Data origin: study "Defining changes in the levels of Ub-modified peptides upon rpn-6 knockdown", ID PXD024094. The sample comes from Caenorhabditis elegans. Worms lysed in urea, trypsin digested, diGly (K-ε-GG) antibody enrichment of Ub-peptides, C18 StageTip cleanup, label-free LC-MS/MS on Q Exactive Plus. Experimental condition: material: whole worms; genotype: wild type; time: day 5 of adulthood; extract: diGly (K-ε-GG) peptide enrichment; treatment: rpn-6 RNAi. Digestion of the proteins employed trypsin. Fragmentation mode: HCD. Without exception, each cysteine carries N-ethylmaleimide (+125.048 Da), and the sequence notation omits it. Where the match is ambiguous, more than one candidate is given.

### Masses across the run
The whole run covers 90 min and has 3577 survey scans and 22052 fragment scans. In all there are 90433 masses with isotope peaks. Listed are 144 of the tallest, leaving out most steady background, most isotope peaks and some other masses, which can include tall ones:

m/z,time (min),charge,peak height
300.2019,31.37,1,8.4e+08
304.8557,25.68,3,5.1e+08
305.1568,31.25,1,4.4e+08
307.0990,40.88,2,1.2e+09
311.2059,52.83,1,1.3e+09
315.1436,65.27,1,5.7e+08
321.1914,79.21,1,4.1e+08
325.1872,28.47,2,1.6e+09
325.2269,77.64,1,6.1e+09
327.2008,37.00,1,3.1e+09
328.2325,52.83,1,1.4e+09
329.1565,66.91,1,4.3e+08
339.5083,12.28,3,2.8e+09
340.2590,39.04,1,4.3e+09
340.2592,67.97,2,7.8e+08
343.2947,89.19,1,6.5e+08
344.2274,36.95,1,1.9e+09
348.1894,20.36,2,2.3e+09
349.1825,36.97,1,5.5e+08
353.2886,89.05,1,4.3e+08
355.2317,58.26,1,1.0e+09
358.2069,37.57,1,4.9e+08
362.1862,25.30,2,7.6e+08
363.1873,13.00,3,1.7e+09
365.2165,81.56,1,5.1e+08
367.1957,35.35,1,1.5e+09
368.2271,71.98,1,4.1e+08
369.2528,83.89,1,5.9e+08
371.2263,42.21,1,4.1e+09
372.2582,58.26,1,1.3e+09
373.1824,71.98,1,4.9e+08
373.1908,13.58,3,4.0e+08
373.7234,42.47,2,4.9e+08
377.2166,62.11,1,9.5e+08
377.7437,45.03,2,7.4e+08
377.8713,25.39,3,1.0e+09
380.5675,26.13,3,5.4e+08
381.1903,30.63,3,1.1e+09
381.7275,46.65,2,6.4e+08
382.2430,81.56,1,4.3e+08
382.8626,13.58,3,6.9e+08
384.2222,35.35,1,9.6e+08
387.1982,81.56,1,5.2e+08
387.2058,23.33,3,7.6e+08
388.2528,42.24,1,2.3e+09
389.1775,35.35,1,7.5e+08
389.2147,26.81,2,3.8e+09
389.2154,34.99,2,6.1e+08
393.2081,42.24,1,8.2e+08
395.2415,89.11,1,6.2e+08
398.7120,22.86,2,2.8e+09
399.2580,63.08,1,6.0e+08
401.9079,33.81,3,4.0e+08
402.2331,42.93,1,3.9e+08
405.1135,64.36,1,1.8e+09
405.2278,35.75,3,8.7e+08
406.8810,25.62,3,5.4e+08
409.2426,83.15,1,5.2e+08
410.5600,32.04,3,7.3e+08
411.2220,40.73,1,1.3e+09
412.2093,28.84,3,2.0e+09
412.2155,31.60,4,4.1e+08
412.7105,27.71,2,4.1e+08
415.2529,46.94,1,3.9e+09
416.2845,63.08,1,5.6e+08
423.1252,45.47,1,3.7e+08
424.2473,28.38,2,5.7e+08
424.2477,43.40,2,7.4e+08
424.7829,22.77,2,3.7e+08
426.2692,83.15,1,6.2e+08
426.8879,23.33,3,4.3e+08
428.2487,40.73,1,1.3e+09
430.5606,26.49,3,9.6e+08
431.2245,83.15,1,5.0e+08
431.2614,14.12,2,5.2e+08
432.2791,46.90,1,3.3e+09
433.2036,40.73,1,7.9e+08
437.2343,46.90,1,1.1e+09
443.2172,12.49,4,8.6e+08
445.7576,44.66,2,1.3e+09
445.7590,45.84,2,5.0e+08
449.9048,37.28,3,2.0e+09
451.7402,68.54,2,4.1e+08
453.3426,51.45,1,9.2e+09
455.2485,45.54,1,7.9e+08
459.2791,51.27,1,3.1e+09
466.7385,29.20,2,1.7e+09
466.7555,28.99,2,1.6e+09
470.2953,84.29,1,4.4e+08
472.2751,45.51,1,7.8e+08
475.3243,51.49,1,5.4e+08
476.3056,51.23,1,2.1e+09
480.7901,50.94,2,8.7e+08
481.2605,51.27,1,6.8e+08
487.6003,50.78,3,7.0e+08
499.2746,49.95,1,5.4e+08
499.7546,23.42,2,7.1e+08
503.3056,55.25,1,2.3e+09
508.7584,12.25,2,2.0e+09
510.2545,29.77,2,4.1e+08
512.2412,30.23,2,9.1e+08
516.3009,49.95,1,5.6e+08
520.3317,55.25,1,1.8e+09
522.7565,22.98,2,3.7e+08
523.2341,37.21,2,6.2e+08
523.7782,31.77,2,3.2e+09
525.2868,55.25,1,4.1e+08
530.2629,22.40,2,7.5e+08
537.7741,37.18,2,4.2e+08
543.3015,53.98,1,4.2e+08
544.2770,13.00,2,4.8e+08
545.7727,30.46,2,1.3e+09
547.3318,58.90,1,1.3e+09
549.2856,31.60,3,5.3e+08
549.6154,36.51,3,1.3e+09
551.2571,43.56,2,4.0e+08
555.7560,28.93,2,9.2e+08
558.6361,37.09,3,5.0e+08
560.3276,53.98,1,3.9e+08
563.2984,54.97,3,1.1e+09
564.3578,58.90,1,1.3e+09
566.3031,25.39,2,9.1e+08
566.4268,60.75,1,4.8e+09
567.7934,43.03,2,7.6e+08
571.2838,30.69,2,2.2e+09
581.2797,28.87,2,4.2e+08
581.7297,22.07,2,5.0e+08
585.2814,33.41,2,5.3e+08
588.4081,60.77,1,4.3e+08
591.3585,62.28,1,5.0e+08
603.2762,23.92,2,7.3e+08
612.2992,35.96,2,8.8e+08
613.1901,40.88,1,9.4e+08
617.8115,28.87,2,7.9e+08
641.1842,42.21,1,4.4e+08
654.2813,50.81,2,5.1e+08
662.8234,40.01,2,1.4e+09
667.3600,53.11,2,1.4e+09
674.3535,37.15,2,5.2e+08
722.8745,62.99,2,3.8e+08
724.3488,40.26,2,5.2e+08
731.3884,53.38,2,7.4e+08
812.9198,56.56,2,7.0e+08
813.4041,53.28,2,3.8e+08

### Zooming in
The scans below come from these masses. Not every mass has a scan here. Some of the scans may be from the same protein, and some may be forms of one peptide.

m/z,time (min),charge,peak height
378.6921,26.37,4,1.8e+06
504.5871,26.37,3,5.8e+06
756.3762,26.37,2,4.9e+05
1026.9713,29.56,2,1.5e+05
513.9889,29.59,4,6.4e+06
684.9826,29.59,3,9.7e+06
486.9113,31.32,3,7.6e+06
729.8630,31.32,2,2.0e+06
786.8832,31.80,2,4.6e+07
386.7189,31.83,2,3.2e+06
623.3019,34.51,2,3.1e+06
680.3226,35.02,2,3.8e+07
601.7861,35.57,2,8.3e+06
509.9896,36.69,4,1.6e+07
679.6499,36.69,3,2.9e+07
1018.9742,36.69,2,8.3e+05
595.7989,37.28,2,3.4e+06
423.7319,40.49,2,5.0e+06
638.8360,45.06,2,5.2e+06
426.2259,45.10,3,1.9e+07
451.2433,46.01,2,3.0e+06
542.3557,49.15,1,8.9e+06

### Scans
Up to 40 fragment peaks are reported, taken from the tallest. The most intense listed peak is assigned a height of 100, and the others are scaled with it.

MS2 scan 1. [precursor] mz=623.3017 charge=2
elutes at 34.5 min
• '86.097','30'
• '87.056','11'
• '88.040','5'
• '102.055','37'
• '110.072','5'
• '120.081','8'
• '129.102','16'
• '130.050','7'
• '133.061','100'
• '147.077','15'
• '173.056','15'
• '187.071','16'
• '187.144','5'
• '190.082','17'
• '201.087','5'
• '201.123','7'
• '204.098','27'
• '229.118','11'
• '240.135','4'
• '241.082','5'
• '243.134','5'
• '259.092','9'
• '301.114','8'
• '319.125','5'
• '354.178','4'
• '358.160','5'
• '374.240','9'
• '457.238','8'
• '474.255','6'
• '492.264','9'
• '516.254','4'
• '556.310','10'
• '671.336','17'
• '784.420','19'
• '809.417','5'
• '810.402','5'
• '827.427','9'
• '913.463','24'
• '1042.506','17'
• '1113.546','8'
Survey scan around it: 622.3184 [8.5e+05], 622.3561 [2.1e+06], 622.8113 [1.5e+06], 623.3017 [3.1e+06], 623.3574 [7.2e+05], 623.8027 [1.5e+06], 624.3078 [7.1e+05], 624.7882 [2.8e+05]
Putative peptide: KQAEVDLEEAN 0.99
Explained peaks:
  133.06 y1+
  102.06 imm(E)
  86.10 imm(L/I)
  204.10 y2+
  913.46 b8+
  784.42 b7+
  671.34 b6+
  1042.51 b9+
  187.07 y2-NH3+
  87.06 imm(N)
  229.12 int EV
  556.31 b5+
  259.09 int EE
  1113.55 b10+
  457.24 b4+
  201.12 int EV-CO
  243.13 int LE
  201.09 int AE
  88.04 imm(D)
  358.16 int DLE
  241.08 int EE-H2O
  240.14 b2-NH3+

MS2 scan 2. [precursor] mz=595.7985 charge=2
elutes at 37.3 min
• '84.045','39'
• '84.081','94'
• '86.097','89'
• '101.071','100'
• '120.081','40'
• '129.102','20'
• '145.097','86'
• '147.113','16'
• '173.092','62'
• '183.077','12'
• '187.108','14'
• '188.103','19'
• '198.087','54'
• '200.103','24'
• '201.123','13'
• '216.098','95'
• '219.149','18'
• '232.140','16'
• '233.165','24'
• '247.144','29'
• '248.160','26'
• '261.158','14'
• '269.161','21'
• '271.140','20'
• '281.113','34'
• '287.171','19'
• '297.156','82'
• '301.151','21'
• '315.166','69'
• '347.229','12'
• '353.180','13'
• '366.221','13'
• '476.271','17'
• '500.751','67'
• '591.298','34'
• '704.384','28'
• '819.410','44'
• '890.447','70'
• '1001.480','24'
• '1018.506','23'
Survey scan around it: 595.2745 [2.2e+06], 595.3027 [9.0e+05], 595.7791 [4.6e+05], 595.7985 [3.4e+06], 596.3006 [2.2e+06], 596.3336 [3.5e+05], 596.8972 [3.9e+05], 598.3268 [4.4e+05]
Putative peptide: TAQADLDEVTK 0.99
Explained peaks:
  101.07 imm(Q)
  84.08 imm(K-NH3)
  86.10 imm(L/I)
  145.10 a2+
  890.45 y8+
  500.75 y9-H2O++
  173.09 b2+
  819.41 y7+
  84.05 imm(E-H2O)
  591.30 y5+
  704.38 y6+
  248.16 y2+
  1001.48 y9-NH3+
  200.10 int AQ
  1018.51 y9+
  301.15 b3+
  271.14 int AQA
  129.10 y1-H2O+
  476.27 y4+
  147.11 y1+
  201.12 int VT
  347.23 y3+

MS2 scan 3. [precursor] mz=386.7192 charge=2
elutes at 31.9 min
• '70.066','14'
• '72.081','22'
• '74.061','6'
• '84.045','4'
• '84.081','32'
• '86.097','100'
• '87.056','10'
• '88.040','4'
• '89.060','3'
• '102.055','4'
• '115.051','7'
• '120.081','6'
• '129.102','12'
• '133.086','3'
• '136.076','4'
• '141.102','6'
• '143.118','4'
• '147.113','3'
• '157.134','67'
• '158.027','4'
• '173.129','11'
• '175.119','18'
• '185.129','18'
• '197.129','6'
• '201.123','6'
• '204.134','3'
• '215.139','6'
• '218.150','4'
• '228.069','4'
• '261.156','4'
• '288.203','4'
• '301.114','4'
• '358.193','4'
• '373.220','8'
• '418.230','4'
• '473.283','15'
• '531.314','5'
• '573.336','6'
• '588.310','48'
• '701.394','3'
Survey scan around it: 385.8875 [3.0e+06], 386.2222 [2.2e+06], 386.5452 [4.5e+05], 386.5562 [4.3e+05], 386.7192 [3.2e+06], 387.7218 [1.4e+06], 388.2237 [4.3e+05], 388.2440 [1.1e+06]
Putative peptide: ALDNAIR 0.95
Explained peaks:
  86.10 imm(L/I)
  157.13 a2+
  588.31 y5+
  185.13 b2+
  175.12 y1+
  473.28 y4+
  87.06 imm(N)
  88.04 imm(D)
  288.20 y2+
  301.11 int DNA
  701.39 y6+

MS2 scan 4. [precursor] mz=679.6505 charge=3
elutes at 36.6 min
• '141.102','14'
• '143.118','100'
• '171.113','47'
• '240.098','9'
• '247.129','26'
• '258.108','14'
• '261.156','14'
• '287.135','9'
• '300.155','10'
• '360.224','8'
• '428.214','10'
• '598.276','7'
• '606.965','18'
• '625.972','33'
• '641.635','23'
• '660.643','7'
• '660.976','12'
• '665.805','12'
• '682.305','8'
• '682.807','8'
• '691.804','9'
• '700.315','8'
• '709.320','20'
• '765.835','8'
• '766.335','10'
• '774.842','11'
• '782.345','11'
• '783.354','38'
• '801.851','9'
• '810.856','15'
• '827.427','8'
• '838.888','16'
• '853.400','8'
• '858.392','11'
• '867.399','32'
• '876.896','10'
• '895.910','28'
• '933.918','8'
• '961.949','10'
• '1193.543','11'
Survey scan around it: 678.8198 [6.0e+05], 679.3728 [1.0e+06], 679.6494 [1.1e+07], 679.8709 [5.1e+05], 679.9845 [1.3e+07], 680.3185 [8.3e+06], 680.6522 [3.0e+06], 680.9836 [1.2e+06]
Putative peptide: AVEQLHEEQEHSMK(+114.04)ID 0.99
Explained peaks:
  143.12 a2+
  171.11 b2+
  895.91 b14++
  247.13 y2+
  709.32 b12++
  258.11 int EQ
  665.81 b11++
  774.84 b13++
  1193.54 b10+
  766.34 b13-H2O++ 13C
  428.21 b4+
  300.16 b3+
  240.10 int EQ-H2O
  933.92 y14++
  700.32 b12-H2O++
  765.84 b13-H2O++
  598.28 int HSMK(+114.04)

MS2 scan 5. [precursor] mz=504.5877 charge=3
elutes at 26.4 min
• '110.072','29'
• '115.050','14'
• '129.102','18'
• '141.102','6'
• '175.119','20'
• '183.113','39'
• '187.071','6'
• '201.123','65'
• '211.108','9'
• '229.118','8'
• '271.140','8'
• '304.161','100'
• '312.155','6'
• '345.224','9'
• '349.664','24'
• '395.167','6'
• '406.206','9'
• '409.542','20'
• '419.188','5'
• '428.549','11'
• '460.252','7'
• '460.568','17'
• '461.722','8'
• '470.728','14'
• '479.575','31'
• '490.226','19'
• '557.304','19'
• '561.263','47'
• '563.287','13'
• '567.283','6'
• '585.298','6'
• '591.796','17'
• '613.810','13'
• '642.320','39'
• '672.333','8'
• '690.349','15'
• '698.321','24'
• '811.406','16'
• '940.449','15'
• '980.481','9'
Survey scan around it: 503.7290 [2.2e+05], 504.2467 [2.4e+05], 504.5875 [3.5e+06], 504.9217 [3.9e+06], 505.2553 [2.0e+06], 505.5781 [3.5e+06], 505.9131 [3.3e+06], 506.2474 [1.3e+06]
Putative peptide: EVTK(+114.04)ELHAADER 0.99
Explained peaks:
  304.16 y2+
  201.12 a2+
  561.26 y5+
  642.32 y10++
  110.07 imm(H)
  698.32 y6+
  349.66 y6++
  175.12 y1+
  490.23 y4+
  591.80 y9++
  811.41 y7+
  940.45 y8+
  470.73 y8++
  428.55 y10+++
  406.21 y7++
  211.11 b2-H2O+
  229.12 b2+
  461.72 y8-H2O++
  187.07 int AD
  312.16 b3-H2O+
  395.17 int HAAD
  419.19 y3+

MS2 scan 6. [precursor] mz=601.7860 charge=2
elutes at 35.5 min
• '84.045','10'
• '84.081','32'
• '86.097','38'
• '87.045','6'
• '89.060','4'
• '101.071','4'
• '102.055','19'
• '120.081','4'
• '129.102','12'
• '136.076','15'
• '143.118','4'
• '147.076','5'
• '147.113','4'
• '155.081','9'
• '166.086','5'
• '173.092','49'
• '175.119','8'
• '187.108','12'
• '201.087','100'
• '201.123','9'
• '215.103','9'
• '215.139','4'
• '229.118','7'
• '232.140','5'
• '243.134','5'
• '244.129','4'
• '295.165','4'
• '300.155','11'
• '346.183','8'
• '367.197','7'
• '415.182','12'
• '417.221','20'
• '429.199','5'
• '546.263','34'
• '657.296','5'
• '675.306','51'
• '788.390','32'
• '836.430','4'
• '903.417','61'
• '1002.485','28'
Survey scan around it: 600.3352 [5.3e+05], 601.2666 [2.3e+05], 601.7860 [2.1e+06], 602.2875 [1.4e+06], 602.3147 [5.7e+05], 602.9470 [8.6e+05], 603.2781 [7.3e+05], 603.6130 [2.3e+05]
Putative peptide: AEVDLEEANGR 0.99
Explained peaks:
  201.09 b2+
  903.42 y8+
  675.31 y6+
  173.09 a2+
  86.10 imm(L/I)
  546.26 y5+
  788.39 y7+
  1002.49 y9+
  417.22 y4+
  102.06 imm(E)
  187.11 int VD-CO
  415.18 b4+
  300.16 b3+
  84.05 imm(E-H2O)
  201.12 int EV-CO
  215.10 int VD
  175.12 y1+
  346.18 y3+
  229.12 int EV
  232.14 y2+
  243.13 int LE
  215.14 int LE-CO

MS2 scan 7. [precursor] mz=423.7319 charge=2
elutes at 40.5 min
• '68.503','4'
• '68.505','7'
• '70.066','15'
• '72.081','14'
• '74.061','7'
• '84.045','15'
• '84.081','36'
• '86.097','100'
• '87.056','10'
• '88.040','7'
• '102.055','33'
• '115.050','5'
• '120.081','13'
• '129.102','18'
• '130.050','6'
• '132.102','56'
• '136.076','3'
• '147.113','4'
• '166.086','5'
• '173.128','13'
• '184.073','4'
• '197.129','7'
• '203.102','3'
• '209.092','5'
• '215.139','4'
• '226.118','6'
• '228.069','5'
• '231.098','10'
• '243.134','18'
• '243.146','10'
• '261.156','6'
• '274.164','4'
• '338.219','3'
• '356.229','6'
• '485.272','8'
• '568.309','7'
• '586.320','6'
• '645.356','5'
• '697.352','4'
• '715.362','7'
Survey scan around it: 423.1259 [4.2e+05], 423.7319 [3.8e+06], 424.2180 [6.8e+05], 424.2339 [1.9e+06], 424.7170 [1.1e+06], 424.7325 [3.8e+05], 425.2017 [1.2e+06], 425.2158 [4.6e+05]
Putative peptide: NKLETEL 0.98
Explained peaks:
  86.10 imm(L/I)
  132.10 y1+
  84.08 imm(K-NH3)
  102.06 imm(E)
  243.13 y2-H2O+
  84.05 imm(E-H2O)
  231.10 int ET
  243.15 b2+
  87.06 a1+
  485.27 b4+
  568.31 b5-H2O+
  74.06 imm(T)
  715.36 b6+
  586.32 b5+
  356.23 b3+
  226.12 b2-NH3+
  697.35 b6-H2O+
  338.22 b3-H2O+
  203.10 int ET-CO

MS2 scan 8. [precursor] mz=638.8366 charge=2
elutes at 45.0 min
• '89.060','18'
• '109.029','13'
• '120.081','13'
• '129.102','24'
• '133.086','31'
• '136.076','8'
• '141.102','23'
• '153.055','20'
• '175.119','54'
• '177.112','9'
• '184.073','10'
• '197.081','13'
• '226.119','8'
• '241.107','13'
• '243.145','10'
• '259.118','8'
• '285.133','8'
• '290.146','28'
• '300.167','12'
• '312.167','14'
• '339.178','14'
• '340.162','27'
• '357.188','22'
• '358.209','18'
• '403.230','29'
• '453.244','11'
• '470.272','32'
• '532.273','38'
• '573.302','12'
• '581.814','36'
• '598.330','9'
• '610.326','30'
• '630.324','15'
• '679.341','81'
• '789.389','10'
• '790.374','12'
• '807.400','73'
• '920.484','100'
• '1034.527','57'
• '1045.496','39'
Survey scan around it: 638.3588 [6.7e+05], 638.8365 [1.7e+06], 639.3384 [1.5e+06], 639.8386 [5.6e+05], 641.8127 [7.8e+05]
Putative peptide: K(+114.04)NLQFEIDR 0.99
Explained peaks:
  920.48 y7+
  679.34 y5+
  807.40 y6+
  1034.53 y8+
  175.12 y1+
  532.27 y4+
  470.27 b3+
  403.23 y3+
  290.15 y2+
  340.16 b2-NH3+
  357.19 b2+
  630.32 precursor-NH3++
  339.18 b2-H2O+
  120.08 imm(F)
  790.37 y6-NH3+
  453.24 b3-NH3+
  789.39 y6-H2O+
  598.33 b4+

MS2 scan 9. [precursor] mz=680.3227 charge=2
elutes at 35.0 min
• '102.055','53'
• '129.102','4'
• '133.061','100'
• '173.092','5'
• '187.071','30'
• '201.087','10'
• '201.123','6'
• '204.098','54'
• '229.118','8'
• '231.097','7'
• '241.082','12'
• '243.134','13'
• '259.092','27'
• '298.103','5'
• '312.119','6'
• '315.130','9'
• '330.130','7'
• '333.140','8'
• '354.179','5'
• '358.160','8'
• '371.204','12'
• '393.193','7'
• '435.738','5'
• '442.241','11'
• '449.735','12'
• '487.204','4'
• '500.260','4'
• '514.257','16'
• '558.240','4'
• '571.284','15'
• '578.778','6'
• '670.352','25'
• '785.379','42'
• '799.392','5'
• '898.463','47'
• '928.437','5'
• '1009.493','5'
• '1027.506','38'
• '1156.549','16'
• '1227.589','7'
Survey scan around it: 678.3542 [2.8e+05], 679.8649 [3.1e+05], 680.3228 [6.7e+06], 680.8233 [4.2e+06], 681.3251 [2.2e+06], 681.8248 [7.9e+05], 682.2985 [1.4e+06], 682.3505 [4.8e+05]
Relative to scan 1, this peptide measures about 114.04 Da heavier. Shared peaks include scan 1's y1+ and y2+. Shifted by that mass: that scan's b4+ to 571.28, b5+ to 670.35, b6+ to 785.38, b7+ to 898.46, b8+ to 1027.51.
Putative peptide: K(+114.04)QAEVDLEEAN 0.99
Explained peaks:
  133.06 y1+
  204.10 y2+
  102.06 imm(E)
  898.46 b7+
  785.38 b6+
  1027.51 b8+
  187.07 y2-NH3+
  259.09 int EE
  670.35 b5+
  514.26 b8++
  1156.55 b9+
  571.28 b4+
  243.13 int LE
  449.74 b7++
  371.20 b2+
  241.08 int EE-H2O
  442.24 b3+
  201.09 int AE
  315.13 y3-H2O+
  333.14 y3+
  229.12 int EV
  358.16 int DLE
  231.10 int EE-CO
  330.13 int EEA
  1227.59 b10+
  393.19 b6++
  578.78 b9++
  312.12 int EEA-H2O
  201.12 int EV-CO
  173.09 int AE-CO
  1009.49 b8-H2O+
  354.18 b2-NH3+
  487.20 int DLEE
  558.24 y5-NH3+

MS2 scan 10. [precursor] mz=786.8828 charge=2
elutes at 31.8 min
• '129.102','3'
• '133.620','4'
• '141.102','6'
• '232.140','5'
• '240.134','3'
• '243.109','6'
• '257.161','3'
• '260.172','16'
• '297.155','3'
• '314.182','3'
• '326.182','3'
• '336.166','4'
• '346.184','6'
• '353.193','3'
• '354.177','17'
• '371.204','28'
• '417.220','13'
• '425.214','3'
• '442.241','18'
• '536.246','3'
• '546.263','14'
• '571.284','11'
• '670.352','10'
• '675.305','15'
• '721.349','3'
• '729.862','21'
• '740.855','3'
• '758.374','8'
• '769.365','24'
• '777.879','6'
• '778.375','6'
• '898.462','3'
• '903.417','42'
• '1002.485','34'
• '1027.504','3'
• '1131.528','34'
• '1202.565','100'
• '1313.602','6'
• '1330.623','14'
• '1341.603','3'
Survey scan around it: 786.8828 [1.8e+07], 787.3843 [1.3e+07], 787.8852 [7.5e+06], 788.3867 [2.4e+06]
Compared with scan 9, this peptide measures about 213.12 Da heavier. Recurring here: scan 9's b2+, b3+, b4+, b5+, b7+ and b8+. Shifted by that mass: that scan's y1+ to 346.18 (y3+ here), y2+ to 417.22 (y4+ here), y3+ to 546.26 (y5+ here).
Putative peptide: K(+114.04)QAEVDLEEANGR 0.99
Explained peaks:
  1202.57 y11+
  903.42 y8+
  1131.53 y10+
  1002.49 y9+
  371.20 b2+
  442.24 b3+
  354.18 b2-NH3+
  675.31 y6+
  546.26 y5+
  1330.62 y12+
  417.22 y4+
  571.28 b4+
  670.35 b5+
  243.11 int ANG
  1313.60 y12-NH3+
  778.38 precursor-NH3++
  346.18 y3+
  777.88 precursor-H2O++
  232.14 y2+
  1027.50 b8+
  353.19 b2-H2O+
  425.21 b3-NH3+
  898.46 b7+

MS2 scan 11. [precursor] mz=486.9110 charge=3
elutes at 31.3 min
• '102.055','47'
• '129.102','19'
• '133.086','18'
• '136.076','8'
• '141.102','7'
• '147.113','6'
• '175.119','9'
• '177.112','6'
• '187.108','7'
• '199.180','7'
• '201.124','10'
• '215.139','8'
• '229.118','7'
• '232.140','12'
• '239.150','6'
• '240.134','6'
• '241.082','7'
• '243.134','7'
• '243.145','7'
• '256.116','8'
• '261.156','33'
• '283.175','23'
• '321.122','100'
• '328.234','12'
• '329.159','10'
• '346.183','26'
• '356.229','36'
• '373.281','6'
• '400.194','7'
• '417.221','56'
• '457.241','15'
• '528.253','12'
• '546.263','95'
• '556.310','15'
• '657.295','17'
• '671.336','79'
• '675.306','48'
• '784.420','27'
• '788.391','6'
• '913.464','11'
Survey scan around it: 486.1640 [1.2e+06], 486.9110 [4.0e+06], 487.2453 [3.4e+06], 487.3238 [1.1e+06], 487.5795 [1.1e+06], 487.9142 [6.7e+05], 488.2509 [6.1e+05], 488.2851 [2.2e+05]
Compared with scan 10, this peptide measures about 114.04 Da lighter. Shared peaks include scan 10's y2+, y3+, y4+, y5+ and y6+. Moved by the same mass: scan 10's b4+ to 457.24, b5+ to 556.31, b7+ to 784.42, b8+ to 913.46.
Putative peptide: KQAEVDLEEANGR 0.99
Explained peaks:
  546.26 y5+
  671.34 b6+
  417.22 y4+
  675.31 y6+
  102.06 imm(E)
  784.42 b7+
  346.18 y3+
  657.30 y6-H2O+
  556.31 b5+
  457.24 b4+
  232.14 y2+
  528.25 y5-H2O+
  913.46 b8+
  201.12 int EV-CO
  329.16 y3-NH3+
  175.12 y1+
  215.14 int LE-CO
  243.13 int LE
  400.19 y4-NH3+
  229.12 int EV
  240.13 b2-NH3+
  239.15 b2-H2O+
  788.39 y7+

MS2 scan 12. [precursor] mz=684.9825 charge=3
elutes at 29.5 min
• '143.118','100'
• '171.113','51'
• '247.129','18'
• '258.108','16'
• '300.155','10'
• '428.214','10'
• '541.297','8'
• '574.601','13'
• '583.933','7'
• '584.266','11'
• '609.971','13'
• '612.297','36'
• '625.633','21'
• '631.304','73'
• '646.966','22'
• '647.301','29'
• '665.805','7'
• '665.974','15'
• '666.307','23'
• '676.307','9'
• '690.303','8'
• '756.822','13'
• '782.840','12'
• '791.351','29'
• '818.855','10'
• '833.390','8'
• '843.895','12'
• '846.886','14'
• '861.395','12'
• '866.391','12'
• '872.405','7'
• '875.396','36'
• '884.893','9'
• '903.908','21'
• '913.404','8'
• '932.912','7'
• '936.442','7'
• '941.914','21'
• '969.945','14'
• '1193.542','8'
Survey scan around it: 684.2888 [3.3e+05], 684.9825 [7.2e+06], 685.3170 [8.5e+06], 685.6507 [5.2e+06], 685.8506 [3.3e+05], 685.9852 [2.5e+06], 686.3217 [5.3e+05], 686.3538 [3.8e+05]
Relative to scan 4, the neutral mass is about 16.00 Da heavier. Shared peaks include that scan's b2+, b3+, b4+, b10+, b11++ and y2+. Shifted by that mass, divided by the ion's charge: that scan's b13++ to 782.84, b14++ to 903.91, y14++ to 941.91.
Putative peptide: AVEQLHEEQEHSM(+15.99)K(+114.04)ID 0.99
Explained peaks:
  143.12 a2+
  171.11 b2+
  941.91 y14++
  903.91 b14++
  247.13 y2+
  756.82 y11++
  782.84 b13++
  300.16 b3+
  428.21 b4+
  541.30 b5+
  1193.54 b10+
  936.44 b8+
  665.81 b11++
  932.91 y14-H2O++

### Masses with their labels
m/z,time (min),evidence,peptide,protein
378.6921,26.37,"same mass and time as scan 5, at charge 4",EVTK(+114.04)ELHAADER,unc-15
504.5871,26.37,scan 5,EVTK(+114.04)ELHAADER,unc-15
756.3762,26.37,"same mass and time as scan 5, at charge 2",EVTK(+114.04)ELHAADER,unc-15
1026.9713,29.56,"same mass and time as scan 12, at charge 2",AVEQLHEEQEHSM(+15.99)K(+114.04)ID,unc-15
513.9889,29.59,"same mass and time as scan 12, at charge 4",AVEQLHEEQEHSM(+15.99)K(+114.04)ID,unc-15
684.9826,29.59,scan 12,AVEQLHEEQEHSM(+15.99)K(+114.04)ID,unc-15
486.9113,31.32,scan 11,KQAEVDLEEANGR,unc-15
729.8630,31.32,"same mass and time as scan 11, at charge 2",KQAEVDLEEANGR,unc-15
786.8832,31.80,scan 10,K(+114.04)QAEVDLEEANGR,unc-15
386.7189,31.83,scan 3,ALDNAIR,unc-15
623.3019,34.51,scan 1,KQAEVDLEEAN,unc-15
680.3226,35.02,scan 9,K(+114.04)QAEVDLEEAN,unc-15
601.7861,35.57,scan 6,AEVDLEEANGR,unc-15
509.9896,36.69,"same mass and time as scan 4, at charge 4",AVEQLHEEQEHSMK(+114.04)ID,unc-15
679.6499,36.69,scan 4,AVEQLHEEQEHSMK(+114.04)ID,unc-15
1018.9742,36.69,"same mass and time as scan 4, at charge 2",AVEQLHEEQEHSMK(+114.04)ID,unc-15
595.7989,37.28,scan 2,TAQADLDEVTK,unc-15
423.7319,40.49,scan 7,NKLETEL,unc-15
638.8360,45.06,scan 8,K(+114.04)NLQFEIDR,unc-15
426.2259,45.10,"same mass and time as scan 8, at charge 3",K(+114.04)NLQFEIDR,unc-15
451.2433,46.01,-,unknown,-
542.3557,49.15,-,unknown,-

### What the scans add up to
- Scans 1, 2, 3, 4, 5, 6, 7, 8, 9, 10, 11 and 12: 9 peptides of Paramyosin (unc-15, P10567). These scans cover residues 515-523, 619-625, 628-640, 656-662, 664-682 and 693-708 of its 872 residues.